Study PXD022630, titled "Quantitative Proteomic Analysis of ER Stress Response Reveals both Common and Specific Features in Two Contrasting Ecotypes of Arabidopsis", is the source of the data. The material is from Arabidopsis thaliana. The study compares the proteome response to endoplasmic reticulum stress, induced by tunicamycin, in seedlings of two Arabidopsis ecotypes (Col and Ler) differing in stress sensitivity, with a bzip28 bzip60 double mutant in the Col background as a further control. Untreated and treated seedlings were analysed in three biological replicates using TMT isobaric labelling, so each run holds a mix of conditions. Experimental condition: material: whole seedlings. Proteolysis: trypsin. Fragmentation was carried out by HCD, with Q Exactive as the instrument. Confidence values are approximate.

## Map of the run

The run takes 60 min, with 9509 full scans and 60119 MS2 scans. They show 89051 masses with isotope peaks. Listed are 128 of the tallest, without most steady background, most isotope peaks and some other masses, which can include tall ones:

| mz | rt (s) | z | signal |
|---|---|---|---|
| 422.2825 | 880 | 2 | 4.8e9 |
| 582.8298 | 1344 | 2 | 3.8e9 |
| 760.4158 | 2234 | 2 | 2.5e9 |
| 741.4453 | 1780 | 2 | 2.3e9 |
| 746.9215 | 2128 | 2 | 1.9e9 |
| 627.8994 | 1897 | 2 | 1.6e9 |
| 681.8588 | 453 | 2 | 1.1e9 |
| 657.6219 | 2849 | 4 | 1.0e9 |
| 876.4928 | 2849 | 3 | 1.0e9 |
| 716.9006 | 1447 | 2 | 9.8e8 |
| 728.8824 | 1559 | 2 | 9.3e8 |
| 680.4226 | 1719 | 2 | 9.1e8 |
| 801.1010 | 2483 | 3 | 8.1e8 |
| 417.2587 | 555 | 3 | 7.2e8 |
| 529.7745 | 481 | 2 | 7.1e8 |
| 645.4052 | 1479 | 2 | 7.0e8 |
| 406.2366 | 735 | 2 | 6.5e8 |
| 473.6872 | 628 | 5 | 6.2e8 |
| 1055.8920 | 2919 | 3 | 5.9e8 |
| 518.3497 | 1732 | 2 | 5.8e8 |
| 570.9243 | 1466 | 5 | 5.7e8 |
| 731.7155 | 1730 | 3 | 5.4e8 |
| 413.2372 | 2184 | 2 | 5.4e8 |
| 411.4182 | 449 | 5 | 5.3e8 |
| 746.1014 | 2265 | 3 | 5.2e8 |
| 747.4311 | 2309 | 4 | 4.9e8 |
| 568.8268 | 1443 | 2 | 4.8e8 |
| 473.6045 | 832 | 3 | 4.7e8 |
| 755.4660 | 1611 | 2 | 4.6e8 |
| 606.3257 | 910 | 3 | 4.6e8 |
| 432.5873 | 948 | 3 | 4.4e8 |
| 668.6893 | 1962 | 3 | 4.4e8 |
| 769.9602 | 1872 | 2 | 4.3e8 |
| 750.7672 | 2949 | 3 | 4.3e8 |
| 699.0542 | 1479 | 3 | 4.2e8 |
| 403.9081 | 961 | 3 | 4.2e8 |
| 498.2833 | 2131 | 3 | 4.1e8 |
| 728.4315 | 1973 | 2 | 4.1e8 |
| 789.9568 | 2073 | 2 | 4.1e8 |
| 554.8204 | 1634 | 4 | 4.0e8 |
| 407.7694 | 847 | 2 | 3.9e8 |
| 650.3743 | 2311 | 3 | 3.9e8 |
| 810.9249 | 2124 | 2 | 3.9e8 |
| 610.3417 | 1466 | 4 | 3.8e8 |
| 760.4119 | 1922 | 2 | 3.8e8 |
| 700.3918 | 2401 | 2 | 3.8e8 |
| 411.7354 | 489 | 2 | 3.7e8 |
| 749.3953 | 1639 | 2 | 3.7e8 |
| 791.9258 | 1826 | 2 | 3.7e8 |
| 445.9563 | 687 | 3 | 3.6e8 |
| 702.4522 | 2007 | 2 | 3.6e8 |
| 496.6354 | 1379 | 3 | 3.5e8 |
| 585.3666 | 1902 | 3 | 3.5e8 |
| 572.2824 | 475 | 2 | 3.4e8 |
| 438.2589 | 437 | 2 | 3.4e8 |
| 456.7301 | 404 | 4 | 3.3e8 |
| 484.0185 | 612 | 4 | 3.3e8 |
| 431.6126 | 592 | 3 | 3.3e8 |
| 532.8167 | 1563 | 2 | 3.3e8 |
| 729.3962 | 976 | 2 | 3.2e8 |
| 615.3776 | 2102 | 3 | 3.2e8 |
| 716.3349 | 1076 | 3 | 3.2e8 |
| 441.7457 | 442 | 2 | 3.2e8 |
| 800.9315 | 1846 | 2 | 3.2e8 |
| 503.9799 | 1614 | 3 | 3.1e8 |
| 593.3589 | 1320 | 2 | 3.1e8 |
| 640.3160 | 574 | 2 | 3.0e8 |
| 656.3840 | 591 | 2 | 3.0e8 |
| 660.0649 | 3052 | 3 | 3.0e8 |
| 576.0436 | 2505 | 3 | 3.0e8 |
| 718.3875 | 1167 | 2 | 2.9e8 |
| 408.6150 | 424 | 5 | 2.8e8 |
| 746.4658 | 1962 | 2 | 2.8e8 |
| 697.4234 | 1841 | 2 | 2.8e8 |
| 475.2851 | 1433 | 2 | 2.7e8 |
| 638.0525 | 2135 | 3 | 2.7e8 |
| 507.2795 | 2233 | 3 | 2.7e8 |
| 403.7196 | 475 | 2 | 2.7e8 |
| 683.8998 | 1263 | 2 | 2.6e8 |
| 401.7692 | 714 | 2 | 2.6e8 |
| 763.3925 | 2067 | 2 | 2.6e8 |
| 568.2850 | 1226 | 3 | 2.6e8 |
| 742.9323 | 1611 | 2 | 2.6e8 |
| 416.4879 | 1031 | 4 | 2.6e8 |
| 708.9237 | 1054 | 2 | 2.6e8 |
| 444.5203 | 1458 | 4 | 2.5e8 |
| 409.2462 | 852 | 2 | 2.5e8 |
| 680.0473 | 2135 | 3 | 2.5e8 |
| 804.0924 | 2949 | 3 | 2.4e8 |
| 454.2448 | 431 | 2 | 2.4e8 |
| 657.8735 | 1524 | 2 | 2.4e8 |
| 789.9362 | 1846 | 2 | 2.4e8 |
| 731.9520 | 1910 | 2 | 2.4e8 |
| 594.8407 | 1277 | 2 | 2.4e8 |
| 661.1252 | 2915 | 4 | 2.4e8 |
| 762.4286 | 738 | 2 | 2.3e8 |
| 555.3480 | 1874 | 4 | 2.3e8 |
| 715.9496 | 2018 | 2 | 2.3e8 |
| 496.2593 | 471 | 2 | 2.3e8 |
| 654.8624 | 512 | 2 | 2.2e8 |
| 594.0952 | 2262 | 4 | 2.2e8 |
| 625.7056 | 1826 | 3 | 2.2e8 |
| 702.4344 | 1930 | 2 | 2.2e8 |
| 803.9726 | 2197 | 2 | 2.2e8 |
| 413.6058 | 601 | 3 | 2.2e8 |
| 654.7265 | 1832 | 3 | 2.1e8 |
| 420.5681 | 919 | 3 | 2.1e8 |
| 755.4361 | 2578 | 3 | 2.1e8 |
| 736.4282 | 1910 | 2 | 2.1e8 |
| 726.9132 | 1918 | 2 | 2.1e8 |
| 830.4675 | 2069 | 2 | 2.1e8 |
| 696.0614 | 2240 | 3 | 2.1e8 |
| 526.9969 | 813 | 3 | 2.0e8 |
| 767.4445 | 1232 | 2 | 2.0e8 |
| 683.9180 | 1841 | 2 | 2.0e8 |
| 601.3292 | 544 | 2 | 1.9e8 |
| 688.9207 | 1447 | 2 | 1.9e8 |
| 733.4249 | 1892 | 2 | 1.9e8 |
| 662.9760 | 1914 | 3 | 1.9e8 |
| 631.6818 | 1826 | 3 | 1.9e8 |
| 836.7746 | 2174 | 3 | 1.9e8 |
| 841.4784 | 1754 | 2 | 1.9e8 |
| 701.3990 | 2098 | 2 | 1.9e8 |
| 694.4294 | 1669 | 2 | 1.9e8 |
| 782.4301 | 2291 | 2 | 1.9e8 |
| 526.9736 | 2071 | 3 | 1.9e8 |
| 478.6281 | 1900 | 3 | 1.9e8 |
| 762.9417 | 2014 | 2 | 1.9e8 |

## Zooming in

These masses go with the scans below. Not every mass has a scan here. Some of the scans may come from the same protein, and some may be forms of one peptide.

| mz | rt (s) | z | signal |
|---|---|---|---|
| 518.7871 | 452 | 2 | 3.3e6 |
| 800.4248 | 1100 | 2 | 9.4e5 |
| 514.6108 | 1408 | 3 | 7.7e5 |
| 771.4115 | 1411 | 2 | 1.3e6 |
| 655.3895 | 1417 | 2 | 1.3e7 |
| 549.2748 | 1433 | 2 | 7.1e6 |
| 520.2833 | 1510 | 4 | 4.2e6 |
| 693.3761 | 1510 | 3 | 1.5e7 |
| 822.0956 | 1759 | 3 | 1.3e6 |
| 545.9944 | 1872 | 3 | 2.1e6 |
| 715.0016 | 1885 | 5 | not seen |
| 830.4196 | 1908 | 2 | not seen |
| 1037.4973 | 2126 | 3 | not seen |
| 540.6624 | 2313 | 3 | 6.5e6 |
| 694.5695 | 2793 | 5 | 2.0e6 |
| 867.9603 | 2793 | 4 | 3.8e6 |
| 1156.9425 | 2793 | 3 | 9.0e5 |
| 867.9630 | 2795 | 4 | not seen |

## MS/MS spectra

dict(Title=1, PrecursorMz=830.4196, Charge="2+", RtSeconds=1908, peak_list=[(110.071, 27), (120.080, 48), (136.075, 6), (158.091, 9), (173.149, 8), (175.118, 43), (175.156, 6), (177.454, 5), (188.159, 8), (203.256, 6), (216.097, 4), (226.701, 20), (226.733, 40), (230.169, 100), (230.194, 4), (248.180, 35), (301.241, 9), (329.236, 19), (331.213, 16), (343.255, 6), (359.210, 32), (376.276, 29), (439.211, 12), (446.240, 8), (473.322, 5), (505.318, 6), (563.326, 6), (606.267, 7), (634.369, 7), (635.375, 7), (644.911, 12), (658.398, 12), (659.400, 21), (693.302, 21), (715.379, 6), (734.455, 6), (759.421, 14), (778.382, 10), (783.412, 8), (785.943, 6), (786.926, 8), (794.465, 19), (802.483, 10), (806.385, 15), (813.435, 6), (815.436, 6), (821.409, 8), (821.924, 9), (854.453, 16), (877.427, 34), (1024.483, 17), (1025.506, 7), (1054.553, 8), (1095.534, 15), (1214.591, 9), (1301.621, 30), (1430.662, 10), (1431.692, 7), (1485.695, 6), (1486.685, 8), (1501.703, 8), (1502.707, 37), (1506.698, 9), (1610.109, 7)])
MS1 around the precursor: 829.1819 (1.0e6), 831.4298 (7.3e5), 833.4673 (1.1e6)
Labelled peaks: 120.080 = imm(F) | 158.091 = y1-NH3 | 175.118 = y1 | 230.169 = intact tag | 331.213 = y3 | 359.210 = b1 | 446.240 = b2 | 606.267 = b3 | 693.302 = b4 | 778.382 = a5 | 783.412 = y7 | 806.385 = b5 | 821.409 = prec-H2O(2+) | 821.924 = prec-NH3(2+) | 854.453 = y8 | 877.427 = b6 | 1024.483 = b7 | 1054.553 = y10 | 1095.534 = b8 | 1214.591 = y11 | 1301.621 = y12 | 1485.695 = b12 | 1486.685 = b12+i
Shortlist: {"(tmt)-ESC(cam)SIAFAFSGVR": 0.99}

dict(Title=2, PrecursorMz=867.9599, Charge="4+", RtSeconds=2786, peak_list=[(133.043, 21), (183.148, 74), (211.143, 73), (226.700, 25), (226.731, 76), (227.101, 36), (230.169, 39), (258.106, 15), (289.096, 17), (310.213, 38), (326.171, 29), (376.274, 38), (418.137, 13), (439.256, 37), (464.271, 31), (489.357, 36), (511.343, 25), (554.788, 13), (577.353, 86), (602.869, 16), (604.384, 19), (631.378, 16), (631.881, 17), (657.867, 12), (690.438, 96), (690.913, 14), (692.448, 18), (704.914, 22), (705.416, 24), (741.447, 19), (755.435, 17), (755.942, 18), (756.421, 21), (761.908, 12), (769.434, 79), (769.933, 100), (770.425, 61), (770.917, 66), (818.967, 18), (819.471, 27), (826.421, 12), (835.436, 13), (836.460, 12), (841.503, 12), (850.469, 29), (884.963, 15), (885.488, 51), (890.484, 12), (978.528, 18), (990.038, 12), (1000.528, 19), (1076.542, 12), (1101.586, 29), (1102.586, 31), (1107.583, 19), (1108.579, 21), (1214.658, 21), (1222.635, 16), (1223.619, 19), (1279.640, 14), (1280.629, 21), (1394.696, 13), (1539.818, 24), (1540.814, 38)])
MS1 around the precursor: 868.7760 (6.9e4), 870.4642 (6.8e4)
Labelled peaks: 133.043 = imm(C(cam)) | 230.169 = intact tag | 310.213 = int(LVP) | 326.171 = int(VEP) | 376.274 = y1 | 418.137 = int(C(cam)QE) | 439.256 = int(PIVE) | 464.271 = b2 | 489.357 = y2 | 577.353 = b3 | 604.384 = y3 | 690.438 = b4 | 741.447 = y4 | 761.908 = y12-NH3(2+) | 770.425 = y12(2+) | 770.917 = y12(2+)+i | 826.421 = y13-NH3(2+) | 850.469 = b5 | 885.488 = y6 | 978.528 = b6 | 1000.528 = y7 | 1101.586 = y8 | 1102.586 = y8+i | 1107.583 = b7 | 1108.579 = b7+i | 1214.658 = y9 | 1279.640 = b9 | 1280.629 = b9+i | 1539.818 = y12 | 1540.814 = y12+i
Shortlist: {"(tmt)-YAIIC(cam)QEN(deam)GLVPIVEPEVLTDGSHDIK(tmt)": 0.90}

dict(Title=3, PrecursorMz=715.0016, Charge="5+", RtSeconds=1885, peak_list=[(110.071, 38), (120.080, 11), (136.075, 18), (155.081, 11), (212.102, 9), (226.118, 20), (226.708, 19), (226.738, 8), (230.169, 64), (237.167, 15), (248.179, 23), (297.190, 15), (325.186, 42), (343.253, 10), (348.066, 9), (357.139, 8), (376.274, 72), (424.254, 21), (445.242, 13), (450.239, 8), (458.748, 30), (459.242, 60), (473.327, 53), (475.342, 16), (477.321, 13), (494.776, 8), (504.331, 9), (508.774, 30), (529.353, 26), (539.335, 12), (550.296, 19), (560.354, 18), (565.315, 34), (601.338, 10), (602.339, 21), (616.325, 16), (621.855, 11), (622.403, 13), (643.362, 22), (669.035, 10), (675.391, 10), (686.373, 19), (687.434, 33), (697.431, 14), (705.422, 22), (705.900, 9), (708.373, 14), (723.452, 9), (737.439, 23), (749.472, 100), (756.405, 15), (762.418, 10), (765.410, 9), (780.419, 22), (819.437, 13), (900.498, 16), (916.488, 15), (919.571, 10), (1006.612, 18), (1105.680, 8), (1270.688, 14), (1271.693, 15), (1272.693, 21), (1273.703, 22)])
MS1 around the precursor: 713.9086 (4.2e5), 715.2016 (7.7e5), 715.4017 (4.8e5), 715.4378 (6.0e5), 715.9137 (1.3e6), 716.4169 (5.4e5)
Labelled peaks: 110.071 = imm(H) | 155.081 = int(PG) | 212.102 = int(PN) | 230.169 = intact tag | 237.167 = y2(2+) | 357.139 = int(PGSD) | 376.274 = y1 | 450.239 = b6-H2O(2+) | 458.748 = y7(2+) | 459.242 = b6(2+) | 473.327 = y2 | 508.774 = b7(2+) | 550.296 = y9-NH3(2+) | 560.354 = y3 | 565.315 = b8(2+) | 621.855 = b9(2+) | 643.362 = b4 | 675.391 = y4 | 686.373 = b10(2+) | 705.900 = b11-H2O(2+) | 737.439 = b16(3+) | 756.405 = b12-H2O(2+) | 762.418 = y5 | 765.410 = b12(2+) | 780.419 = b5 | 819.437 = y6 | 916.488 = y7
Shortlist: {"(tmt)-ALNDHHVLLEGTLLK(tmt)PNMVTPGSDSPK(tmt)": 0.99}

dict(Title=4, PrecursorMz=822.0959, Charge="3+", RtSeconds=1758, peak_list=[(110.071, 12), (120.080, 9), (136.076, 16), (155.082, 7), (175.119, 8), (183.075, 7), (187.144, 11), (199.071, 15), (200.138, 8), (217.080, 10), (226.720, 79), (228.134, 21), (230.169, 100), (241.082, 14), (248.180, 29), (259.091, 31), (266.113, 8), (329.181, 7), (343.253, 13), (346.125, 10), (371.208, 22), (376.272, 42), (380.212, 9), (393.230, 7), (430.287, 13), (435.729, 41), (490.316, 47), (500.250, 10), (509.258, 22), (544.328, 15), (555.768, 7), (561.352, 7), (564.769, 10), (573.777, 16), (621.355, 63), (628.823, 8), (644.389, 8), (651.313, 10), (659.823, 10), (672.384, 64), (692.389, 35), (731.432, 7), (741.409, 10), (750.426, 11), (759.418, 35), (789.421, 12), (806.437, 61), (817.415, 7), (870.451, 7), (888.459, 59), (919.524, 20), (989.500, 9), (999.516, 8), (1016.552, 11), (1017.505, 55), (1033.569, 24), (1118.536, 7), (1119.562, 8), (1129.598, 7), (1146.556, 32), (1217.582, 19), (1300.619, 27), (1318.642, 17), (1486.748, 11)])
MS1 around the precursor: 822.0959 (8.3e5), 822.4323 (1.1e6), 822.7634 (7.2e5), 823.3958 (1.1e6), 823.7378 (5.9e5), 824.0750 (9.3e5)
Labelled peaks: 199.071 = int(SE-H2O) | 200.138 = int(LN-CO) | 217.080 = int(SE) | 228.134 = int(LN) | 230.169 = intact tag | 241.082 = int(EE-H2O) | 259.091 = int(EE) | 329.181 = int(TLN) | 343.253 = b1 | 346.125 = int(SEE) | 376.272 = y1 | 430.287 = b2 | 490.316 = y2 | 544.328 = b4 | 621.355 = y3 | 644.389 = a5 | 672.384 = b5 | 692.389 = y4 | 731.432 = a6 | 741.409 = b6-H2O | 759.418 = b6 | 789.421 = y5-NH3 | 806.437 = y5 | 870.451 = b7-H2O | 888.459 = b7 | 919.524 = y6 | 989.500 = y16(2+) | 1016.552 = y7-NH3 | 1017.505 = b8 | 1033.569 = y7 | 1118.536 = a9 | 1146.556 = b9 | 1217.582 = b10 | 1300.619 = b11-H2O | 1318.642 = b11
Shortlist: {"(tmt)-LSGGQSEEEATLNLNAMNK(tmt)": 0.99}

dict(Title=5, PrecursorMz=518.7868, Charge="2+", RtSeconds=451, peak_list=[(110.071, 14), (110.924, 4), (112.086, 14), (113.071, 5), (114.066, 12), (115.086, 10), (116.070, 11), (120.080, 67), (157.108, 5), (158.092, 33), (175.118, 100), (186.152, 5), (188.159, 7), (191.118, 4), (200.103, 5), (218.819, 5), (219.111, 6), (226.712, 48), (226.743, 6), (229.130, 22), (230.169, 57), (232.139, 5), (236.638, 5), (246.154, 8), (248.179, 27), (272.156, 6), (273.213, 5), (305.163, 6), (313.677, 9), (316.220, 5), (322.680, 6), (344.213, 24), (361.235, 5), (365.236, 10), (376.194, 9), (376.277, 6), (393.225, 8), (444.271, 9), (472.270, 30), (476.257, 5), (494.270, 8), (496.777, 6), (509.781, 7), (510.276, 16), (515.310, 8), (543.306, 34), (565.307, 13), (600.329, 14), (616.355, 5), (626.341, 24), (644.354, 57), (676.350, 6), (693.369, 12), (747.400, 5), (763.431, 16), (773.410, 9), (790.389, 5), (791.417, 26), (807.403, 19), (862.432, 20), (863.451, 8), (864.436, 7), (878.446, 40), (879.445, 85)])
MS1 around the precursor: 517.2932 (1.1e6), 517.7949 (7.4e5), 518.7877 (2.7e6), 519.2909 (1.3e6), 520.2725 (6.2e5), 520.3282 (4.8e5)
Labelled peaks: 112.086 = imm(R-NH3) | 120.080 = imm(F) | 157.108 = y1-H2O | 158.092 = y1-NH3 | 175.118 = y1 | 191.118 = int(FA-CO) | 200.103 = int(QA) | 219.111 = int(FA) | 229.130 = y2-NH3 | 230.169 = intact tag | 246.154 = y2 | 316.220 = a1 | 344.213 = b1 | 376.194 = y3-NH3 | 393.225 = y3 | 444.271 = a2 | 472.270 = b2 | 476.257 = y4-H2O | 494.270 = y4 | 509.781 = prec-H2O(2+) | 510.276 = prec-NH3(2+) | 515.310 = a3 | 543.306 = b3 | 565.307 = y5 | 616.355 = a4 | 626.341 = b4-H2O | 644.354 = b4 | 693.369 = y6 | 763.431 = a5 | 773.410 = b5-H2O | 791.417 = b5
Shortlist: {"(tmt)-NQATFAR": 0.99}

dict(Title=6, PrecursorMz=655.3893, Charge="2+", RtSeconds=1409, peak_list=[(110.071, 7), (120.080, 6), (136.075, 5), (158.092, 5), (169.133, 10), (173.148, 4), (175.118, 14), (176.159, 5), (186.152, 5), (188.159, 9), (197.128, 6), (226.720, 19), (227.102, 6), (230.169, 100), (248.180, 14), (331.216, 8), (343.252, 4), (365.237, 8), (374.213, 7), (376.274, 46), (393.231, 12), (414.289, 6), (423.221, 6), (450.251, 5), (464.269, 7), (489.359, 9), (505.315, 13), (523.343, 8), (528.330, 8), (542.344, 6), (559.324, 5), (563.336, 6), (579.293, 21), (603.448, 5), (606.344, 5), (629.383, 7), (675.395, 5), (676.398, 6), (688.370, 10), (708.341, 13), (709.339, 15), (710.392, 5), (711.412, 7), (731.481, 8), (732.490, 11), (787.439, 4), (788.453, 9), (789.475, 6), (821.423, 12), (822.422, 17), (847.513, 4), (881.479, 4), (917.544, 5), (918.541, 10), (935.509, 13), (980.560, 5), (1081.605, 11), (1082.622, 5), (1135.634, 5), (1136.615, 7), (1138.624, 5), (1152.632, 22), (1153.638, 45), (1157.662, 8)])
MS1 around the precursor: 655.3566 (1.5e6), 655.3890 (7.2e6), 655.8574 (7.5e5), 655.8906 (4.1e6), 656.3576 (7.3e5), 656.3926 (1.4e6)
Labelled peaks: 136.075 = imm(Y) | 230.169 = intact tag | 365.237 = a1 | 376.274 = y1 | 393.231 = b1 | 464.269 = b2 | 489.359 = y2 | 579.293 = b3 | 708.341 = b4 | 731.481 = y4 | 821.423 = b5 | 917.544 = y6
Shortlist: {"(tmt)-YADELIK(tmt)": 0.65, "(tmt)-YADEILK(tmt)": 0.30}
I/L variants: identical fragment masses.

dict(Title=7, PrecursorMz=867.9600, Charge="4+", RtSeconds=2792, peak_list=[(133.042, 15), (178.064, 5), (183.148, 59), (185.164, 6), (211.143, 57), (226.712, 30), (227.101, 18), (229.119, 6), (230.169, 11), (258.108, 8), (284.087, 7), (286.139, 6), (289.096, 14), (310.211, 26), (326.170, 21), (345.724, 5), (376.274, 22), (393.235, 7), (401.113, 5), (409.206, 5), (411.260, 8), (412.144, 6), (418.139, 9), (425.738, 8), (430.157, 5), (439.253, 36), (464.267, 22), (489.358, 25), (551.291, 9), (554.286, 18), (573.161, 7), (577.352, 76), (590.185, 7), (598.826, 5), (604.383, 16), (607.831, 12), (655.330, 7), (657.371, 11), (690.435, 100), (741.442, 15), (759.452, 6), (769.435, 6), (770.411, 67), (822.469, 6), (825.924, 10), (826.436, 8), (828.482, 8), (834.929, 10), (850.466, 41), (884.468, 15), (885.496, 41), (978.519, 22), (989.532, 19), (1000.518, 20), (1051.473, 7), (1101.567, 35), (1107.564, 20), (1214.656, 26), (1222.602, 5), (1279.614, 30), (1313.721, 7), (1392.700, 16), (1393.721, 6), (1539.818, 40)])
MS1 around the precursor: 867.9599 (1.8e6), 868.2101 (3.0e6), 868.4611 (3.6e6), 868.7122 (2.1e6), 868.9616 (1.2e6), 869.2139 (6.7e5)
The same precursor as scan 2 and at about the same time. The peaks in common include scan 2's y3, y4, y6, y7, y8, y9, y12 and y12(2+).
Labelled peaks: 133.042 = imm(C(cam)) | 183.148 = int(PI-CO) | 211.143 = int(PI) | 227.101 = int(EP) | 229.119 = int(VE) | 230.169 = intact tag | 258.108 = int(QE) | 286.139 = int(N(deam)GL) | 289.096 = int(C(cam)Q) | 310.211 = int(LVP) | 326.170 = int(VEP) | 376.274 = y1 | 393.235 = b1 | 418.139 = int(C(cam)QE) | 430.157 = int(QEN(deam)G) | 439.253 = int(PIVE) | 464.267 = b2 | 489.358 = y2 | 551.291 = y8(2+) | 577.352 = b3 | 598.826 = y9-H2O(2+) | 604.383 = y3 | 607.831 = y9(2+) | 655.330 = int(PEVLTD) | 657.371 = y10(2+) | 690.435 = b4 | 741.442 = y4 | 770.411 = y12(2+) | 822.469 = a5 | 825.924 = y13-H2O(2+) | 826.436 = y13-H2O(2+)+i | 828.482 = y5 | 834.929 = y13(2+) | 850.466 = b5 | 884.468 = y14(2+) | 885.496 = y6 | 978.519 = b6 | 989.532 = y16(2+) | 1000.518 = y7 | 1101.567 = y8 | 1107.564 = b7 | 1214.656 = y9 | 1222.602 = b8 | 1279.614 = b9 | 1313.721 = y10 | 1392.700 = b10 | 1393.721 = b10+i | 1539.818 = y12
Shortlist: {"(tmt)-YAIIC(cam)QEN(deam)GLVPIVEPEVLTDGSHDIK(tmt)": 0.90}

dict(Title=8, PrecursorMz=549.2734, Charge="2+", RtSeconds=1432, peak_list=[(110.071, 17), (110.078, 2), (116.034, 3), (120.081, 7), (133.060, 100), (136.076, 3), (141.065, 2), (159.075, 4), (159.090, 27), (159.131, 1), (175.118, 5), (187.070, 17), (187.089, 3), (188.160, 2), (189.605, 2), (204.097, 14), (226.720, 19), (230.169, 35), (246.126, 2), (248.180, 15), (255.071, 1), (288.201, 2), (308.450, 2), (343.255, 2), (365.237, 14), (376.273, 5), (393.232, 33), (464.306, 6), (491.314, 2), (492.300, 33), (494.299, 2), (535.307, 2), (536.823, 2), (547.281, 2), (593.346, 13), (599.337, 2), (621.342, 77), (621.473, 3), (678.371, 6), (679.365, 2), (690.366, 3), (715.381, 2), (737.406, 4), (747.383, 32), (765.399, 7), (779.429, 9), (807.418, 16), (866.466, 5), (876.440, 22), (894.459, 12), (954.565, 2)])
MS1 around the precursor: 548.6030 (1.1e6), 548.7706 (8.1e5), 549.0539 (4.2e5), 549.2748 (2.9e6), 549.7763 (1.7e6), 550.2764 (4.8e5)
Labelled peaks: 116.034 = y1-NH3 | 133.060 = y1 | 136.076 = imm(Y) | 141.065 = int(SA-H2O) | 159.075 = int(SA) | 159.090 = imm(W) | 187.070 = y2-NH3 | 204.097 = y2 | 230.169 = intact tag | 365.237 = a1 | 393.232 = b1 | 464.306 = a2 | 492.300 = b2 | 593.346 = a3 | 621.342 = b3 | 779.429 = a4 | 807.418 = b4 | 866.466 = a5 | 876.440 = b5-H2O | 894.459 = b5
Shortlist: {"(tmt)-YVEWSAN": 0.99}

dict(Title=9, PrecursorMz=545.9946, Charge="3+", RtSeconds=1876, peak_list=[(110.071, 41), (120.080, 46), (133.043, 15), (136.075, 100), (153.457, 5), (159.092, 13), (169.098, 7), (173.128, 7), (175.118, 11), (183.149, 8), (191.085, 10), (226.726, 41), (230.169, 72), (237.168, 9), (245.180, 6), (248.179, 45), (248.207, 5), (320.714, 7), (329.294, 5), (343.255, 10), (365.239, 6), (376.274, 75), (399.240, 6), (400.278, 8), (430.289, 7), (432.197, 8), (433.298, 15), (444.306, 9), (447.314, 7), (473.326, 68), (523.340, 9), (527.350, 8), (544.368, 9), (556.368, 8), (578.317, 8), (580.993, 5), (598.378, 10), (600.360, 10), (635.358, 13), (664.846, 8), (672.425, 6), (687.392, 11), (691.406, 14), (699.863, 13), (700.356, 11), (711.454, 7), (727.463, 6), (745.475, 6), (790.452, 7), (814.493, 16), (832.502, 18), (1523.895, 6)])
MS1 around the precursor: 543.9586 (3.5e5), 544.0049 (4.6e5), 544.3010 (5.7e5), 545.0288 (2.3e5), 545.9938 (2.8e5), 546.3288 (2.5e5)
Labelled peaks: 230.169 = intact tag | 237.168 = y2(2+) | 376.274 = y1 | 444.306 = b2 | 473.326 = y2 | 527.350 = b3-H2O | 544.368 = y3 | 691.406 = y4 | 727.463 = b5-H2O | 745.475 = b5 | 814.493 = b6-H2O | 832.502 = b6
Shortlist: {"(tmt)-TITLSSLM(ox)APK(tmt)": 0.98}

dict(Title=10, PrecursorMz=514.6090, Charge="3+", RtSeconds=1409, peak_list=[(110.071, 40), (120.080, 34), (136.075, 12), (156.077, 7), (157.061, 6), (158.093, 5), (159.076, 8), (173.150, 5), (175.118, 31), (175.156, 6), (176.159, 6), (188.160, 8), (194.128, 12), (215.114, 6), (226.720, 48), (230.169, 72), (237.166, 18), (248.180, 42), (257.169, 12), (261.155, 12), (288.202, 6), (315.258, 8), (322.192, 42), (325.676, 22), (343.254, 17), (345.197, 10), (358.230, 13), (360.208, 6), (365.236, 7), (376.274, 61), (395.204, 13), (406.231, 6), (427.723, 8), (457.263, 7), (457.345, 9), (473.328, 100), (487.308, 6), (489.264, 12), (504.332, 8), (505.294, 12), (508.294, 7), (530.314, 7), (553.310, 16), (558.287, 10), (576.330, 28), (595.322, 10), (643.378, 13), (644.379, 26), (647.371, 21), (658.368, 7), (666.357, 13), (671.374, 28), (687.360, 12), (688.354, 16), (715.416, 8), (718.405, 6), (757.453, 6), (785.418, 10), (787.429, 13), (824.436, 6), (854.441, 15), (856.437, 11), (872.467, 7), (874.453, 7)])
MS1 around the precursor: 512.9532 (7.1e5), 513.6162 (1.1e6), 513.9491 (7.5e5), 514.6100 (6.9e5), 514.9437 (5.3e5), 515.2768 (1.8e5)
Labelled peaks: 120.080 = imm(F) | 136.075 = imm(Y) | 158.093 = y1-NH3 | 175.118 = y1 | 215.114 = y2-NH3 | 230.169 = intact tag | 395.204 = y3 | 505.294 = b2 | 508.294 = y4 | 576.330 = b3 | 595.322 = y5 | 647.371 = b4 | 666.357 = y6 | 718.405 = b5 | 787.429 = b6-H2O | 824.436 = y8
Shortlist: {"(tmt)-FQAAASAASIYGR": 0.90}

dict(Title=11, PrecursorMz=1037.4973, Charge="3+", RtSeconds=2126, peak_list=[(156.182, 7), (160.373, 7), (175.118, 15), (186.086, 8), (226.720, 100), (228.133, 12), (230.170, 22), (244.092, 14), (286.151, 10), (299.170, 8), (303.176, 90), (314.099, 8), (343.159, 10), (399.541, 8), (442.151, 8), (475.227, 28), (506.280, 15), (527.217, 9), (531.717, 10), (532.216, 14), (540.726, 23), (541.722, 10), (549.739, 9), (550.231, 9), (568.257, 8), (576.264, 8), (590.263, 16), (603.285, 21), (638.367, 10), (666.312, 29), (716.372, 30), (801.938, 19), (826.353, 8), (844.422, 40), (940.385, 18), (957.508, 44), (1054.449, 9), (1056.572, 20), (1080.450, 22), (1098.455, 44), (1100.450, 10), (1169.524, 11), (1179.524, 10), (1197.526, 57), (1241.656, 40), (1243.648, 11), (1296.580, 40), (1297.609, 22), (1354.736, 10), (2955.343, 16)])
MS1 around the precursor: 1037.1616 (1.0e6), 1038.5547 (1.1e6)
Labelled peaks: 175.118 = y1 | 186.086 = int(GQ) | 228.133 = int(VQ) | 230.170 = intact tag | 244.092 = int(QD) | 286.151 = y2-NH3 | 299.170 = int(LGQ) | 303.176 = y2 | 343.159 = int(VQD) | 475.227 = y4 | 506.280 = b2 | 603.285 = y5 | 666.312 = b3 | 716.372 = y6 | 826.353 = b4 | 844.422 = y7 | 940.385 = b5 | 957.508 = y8 | 1056.572 = y9 | 1080.450 = b7-H2O | 1098.455 = b7 | 1169.524 = a8 | 1179.524 = b8-H2O | 1197.526 = b8 | 1241.656 = y11 | 1296.580 = b9 | 1354.736 = y12
Shortlist: {"(tmt)-EFC(cam)C(cam)NGTVVQDSELGQVIQLQGDQR picked at isotope +1": 0.99}

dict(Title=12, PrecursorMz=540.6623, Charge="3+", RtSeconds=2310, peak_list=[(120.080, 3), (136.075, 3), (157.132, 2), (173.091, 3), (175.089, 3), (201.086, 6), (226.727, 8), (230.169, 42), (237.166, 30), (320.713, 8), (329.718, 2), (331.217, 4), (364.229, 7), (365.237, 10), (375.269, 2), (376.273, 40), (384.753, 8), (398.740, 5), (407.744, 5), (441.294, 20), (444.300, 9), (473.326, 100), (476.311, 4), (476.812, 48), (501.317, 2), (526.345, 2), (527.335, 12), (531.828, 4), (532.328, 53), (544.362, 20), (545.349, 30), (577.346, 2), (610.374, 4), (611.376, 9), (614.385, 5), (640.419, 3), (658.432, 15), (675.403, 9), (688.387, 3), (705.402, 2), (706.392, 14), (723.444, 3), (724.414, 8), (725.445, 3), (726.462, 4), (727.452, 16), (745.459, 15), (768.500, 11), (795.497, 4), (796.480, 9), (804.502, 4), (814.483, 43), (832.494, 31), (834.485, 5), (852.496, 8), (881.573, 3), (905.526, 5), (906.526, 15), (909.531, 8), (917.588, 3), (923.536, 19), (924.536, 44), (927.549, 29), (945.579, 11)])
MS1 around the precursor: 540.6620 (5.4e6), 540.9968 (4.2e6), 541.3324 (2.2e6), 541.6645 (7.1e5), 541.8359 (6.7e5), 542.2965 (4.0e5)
Compared with scan 9, the neutral mass is about 16.00 Da lighter. Shared peaks include scan 9's b2, b5, b6, y1, y2, y2(2+) and y3. Moved by the same mass: scan 9's y4 to 675.403.
Labelled peaks: 230.169 = intact tag | 237.166 = y2(2+) | 331.217 = b1 | 376.273 = y1 | 444.300 = b2 | 473.326 = y2 | 526.345 = y3-H2O | 527.335 = b3-H2O | 544.362 = y3 | 545.349 = b3 | 640.419 = b4-H2O | 658.432 = b4 | 675.403 = y4 | 727.452 = b5-H2O | 745.459 = b5 | 804.502 = a6 | 814.483 = b6-H2O | 832.494 = b6 | 917.588 = a7 | 945.579 = b7
Shortlist: {"(tmt)-TITLSSLMAPK(tmt)": 0.99}

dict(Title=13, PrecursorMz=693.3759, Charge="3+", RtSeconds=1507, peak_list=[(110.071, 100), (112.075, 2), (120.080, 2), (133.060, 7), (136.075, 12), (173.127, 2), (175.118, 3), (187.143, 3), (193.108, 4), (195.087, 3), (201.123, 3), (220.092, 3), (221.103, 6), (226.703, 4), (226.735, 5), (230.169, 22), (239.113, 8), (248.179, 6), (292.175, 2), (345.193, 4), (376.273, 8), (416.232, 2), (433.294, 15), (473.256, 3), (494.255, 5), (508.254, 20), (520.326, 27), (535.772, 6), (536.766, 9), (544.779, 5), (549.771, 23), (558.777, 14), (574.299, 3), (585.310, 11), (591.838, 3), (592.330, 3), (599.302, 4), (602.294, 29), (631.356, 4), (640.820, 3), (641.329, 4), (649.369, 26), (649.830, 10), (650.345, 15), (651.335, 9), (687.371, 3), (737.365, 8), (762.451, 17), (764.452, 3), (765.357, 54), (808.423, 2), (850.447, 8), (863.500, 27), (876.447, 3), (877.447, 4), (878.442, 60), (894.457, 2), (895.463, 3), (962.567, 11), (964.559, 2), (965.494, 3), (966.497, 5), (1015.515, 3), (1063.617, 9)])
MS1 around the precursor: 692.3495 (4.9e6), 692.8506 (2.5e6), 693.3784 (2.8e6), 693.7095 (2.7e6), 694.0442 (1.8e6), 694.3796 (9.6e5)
Labelled peaks: 110.071 = imm(H) | 136.075 = imm(Y) | 173.127 = int(TV-CO) | 201.123 = int(TV) | 221.103 = int(HT-H2O) | 230.169 = intact tag | 239.113 = int(HT) | 345.193 = b1 | 376.273 = y1 | 416.232 = b2 | 433.294 = y2 | 473.256 = b3 | 508.254 = b7(2+) | 520.326 = y3 | 549.771 = b8-H2O(2+) | 558.777 = b8(2+) | 574.299 = a4 | 591.838 = y9-H2O(2+) | 592.330 = y9-NH3(2+) | 599.302 = b9-H2O(2+) | 602.294 = b4 | 631.356 = y4-H2O | 649.369 = y4 | 649.830 = b10-H2O(2+) | 687.371 = prec-H2O(3+) | 737.365 = a5 | 762.451 = y5 | 765.357 = b5 | 850.447 = a6 | 863.500 = y6 | 878.442 = b6 | 962.567 = y7 | 1063.617 = y8
Shortlist: {"(tmt)-DAGEYLHTVTLESGK(tmt)": 0.99}

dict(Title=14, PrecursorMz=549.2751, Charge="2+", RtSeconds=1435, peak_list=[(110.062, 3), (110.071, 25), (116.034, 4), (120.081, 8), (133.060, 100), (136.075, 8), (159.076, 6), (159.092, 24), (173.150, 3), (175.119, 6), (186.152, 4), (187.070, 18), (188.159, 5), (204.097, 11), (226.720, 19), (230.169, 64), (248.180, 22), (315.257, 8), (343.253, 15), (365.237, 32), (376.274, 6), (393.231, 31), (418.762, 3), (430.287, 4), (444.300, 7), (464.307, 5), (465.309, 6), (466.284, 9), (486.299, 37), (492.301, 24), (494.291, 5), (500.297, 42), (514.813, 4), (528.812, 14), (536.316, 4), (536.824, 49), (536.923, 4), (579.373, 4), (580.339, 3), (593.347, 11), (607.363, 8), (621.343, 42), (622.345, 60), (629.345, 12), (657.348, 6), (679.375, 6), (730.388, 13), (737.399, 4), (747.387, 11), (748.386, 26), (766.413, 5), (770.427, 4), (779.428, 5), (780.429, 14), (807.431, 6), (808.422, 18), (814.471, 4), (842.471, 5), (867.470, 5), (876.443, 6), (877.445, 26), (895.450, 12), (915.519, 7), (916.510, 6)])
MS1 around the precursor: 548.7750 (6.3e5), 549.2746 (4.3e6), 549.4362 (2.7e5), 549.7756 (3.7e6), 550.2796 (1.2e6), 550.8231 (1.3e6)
The same precursor as scan 8 and at about the same time. The peaks in common include scan 8's b1, b2, b3, b4, y1 and y2.
Labelled peaks: 116.034 = y1-NH3 | 133.060 = y1 | 136.075 = imm(Y) | 159.092 = imm(W) | 187.070 = y2-NH3 | 204.097 = y2 | 230.169 = intact tag | 365.237 = a1 | 393.231 = b1 | 464.307 = a2 | 492.301 = b2 | 593.347 = a3 | 621.343 = b3 | 779.428 = a4 | 807.431 = b4 | 876.443 = b5-H2O
Shortlist: {"(tmt)-YVEWSAN": 0.99}

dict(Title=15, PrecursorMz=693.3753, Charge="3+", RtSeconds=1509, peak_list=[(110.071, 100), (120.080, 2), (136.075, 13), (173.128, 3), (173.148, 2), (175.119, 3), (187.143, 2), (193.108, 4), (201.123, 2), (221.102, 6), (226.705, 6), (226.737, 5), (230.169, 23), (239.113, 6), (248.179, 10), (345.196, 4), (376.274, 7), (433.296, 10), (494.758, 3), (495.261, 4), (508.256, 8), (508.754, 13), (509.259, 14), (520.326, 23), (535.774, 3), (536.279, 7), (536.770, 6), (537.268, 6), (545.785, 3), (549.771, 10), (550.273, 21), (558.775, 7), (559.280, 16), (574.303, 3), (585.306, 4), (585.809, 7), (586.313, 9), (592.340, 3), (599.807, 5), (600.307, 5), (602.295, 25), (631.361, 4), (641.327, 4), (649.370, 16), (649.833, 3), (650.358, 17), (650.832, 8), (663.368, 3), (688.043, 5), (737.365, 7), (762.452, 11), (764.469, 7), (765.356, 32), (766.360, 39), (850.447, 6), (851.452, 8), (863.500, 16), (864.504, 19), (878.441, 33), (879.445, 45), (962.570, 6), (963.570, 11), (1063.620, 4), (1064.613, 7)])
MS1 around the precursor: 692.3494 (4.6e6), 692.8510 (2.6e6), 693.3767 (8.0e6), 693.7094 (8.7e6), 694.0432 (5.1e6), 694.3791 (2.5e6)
The same precursor as scan 13 and at about the same time. Recurring here: scan 13's y1, y2, y3, y4, y5, y6, y7 and y8.
Labelled peaks: 110.071 = imm(H) | 136.075 = imm(Y) | 173.128 = int(TV-CO) | 201.123 = int(TV) | 221.102 = int(HT-H2O) | 230.169 = intact tag | 239.113 = int(HT) | 345.196 = b1 | 376.274 = y1 | 433.296 = y2 | 508.256 = b7(2+) | 520.326 = y3 | 549.771 = b8-H2O(2+) | 558.775 = b8(2+) | 574.303 = a4 | 602.295 = b4 | 631.361 = y4-H2O | 649.370 = y4 | 649.833 = b10-H2O(2+) | 737.365 = a5 | 762.452 = y5 | 765.356 = b5 | 850.447 = a6 | 863.500 = y6 | 878.441 = b6 | 962.570 = y7 | 1063.620 = y8
Shortlist: {"(tmt)-DAGEYLHTVTLESGK(tmt)": 0.99}

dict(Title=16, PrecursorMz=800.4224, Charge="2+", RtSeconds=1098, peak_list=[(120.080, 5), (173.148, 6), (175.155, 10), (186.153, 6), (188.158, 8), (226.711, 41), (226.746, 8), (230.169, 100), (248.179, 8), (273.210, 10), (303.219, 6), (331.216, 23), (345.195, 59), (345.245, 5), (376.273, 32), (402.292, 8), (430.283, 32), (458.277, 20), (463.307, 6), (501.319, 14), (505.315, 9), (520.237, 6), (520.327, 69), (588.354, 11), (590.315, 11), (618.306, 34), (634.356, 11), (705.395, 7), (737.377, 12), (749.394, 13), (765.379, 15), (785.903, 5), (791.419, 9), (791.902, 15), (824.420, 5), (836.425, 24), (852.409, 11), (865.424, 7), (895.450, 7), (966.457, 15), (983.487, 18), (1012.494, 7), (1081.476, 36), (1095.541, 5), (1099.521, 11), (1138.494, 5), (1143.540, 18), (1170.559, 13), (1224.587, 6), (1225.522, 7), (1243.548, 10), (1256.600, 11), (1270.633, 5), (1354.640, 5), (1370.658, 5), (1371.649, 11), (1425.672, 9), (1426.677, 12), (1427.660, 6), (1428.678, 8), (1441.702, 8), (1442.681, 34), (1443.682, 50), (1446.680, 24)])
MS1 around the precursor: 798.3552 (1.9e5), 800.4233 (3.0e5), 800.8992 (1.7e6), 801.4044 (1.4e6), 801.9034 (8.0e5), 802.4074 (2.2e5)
Labelled peaks: 120.080 = imm(F) | 230.169 = intact tag | 303.219 = a1 | 331.216 = b1 | 376.273 = y1 | 402.292 = a2 | 430.283 = b2 | 501.319 = b3 | 505.315 = y2 | 588.354 = b4 | 634.356 = y3 | 705.395 = y4 | 791.419 = prec-H2O(2+) | 791.902 = prec-NH3(2+) | 865.424 = y5 | 895.450 = b6 | 1012.494 = y6 | 1099.521 = y7 | 1170.559 = y8
Shortlist: {"(tmt)-TVASFC(cam)AEEK(tmt)": 0.99}
Probable co-eluting peptide: (tmt)-DIC(cam)FSNDGSK(tmt) (2+, m/z 800.90): 458.277 = b2 | 463.307 = y2 | 520.327 = y3 | 618.306 = b3 | 749.394 = y5 | 765.379 = b4 | 836.425 = y6 | 852.409 = b5 | 966.457 = b6 | 983.487 = y7 | 1081.476 = b7 | 1138.494 = b8 | 1225.522 = b9 | 1256.600 = y9

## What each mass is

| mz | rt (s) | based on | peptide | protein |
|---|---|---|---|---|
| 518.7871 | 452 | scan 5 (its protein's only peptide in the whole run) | (tmt)-NQATFAR | ABCG34 (rests on one peptide) |
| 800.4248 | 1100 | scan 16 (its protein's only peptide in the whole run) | (tmt)-TVASFC(cam)AEEK(tmt) | ABCB9 (or a close relative) (rests on one peptide) |
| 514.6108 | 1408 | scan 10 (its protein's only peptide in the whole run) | (tmt)-FQAAASAASIYGR | HRD1B (rests on one peptide) |
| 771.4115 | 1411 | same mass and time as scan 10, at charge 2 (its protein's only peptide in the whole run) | (tmt)-FQAAASAASIYGR | HRD1B (rests on one peptide) |
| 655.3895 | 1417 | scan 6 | (tmt)-YADELIK(tmt) (I or L uncertain) | FBA5 (or a close relative) |
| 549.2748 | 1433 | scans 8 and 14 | (tmt)-YVEWSAN | TSN2 |
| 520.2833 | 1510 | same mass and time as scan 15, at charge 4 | (tmt)-DAGEYLHTVTLESGK(tmt) | TSN2 |
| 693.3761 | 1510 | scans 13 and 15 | (tmt)-DAGEYLHTVTLESGK(tmt) | TSN2 |
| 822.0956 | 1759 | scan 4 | (tmt)-LSGGQSEEEATLNLNAMNK(tmt) | FBA5 |
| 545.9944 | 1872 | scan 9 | (tmt)-TITLSSLM(ox)APK(tmt) | TSN2 |
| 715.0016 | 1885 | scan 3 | (tmt)-ALNDHHVLLEGTLLK(tmt)PNMVTPGSDSPK(tmt) | FBA5 |
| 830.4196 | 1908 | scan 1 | (tmt)-ESC(cam)SIAFAFSGVR | TSN2 |
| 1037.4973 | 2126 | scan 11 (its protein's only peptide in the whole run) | (tmt)-EFC(cam)C(cam)NGTVVQDSELGQVIQLQGDQR picked at isotope +1 | MBG8.2 (or a close relative) (rests on one peptide) |
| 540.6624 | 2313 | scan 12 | (tmt)-TITLSSLMAPK(tmt) | TSN2 |
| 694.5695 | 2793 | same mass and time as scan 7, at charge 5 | (tmt)-YAIIC(cam)QEN(deam)GLVPIVEPEVLTDGSHDIK(tmt) | FBA5 |
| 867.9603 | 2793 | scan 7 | (tmt)-YAIIC(cam)QEN(deam)GLVPIVEPEVLTDGSHDIK(tmt) | FBA5 |
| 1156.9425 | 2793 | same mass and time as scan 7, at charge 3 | (tmt)-YAIIC(cam)QEN(deam)GLVPIVEPEVLTDGSHDIK(tmt) | FBA5 |
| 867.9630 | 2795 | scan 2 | (tmt)-YAIIC(cam)QEN(deam)GLVPIVEPEVLTDGSHDIK(tmt) | FBA5 |

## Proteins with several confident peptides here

- Scans 1, 8, 9, 12, 13, 14 and 15: 4 peptides of Ribonuclease TUDOR 2 (TSN2, Q9FLT0). These scans cover residues 42-52, 335-341, 604-616 and 867-881 of its 985 residues.
- Scans 2, 3, 4, 6 and 7: 4 peptides of Fructose-bisphosphate aldolase 5, cytosolic (FBA5, O65581). These scans cover residues 8-14, 169-195, 211-237 and 265-283 of its 358 residues. 1 of the peptides could also come from a close relative.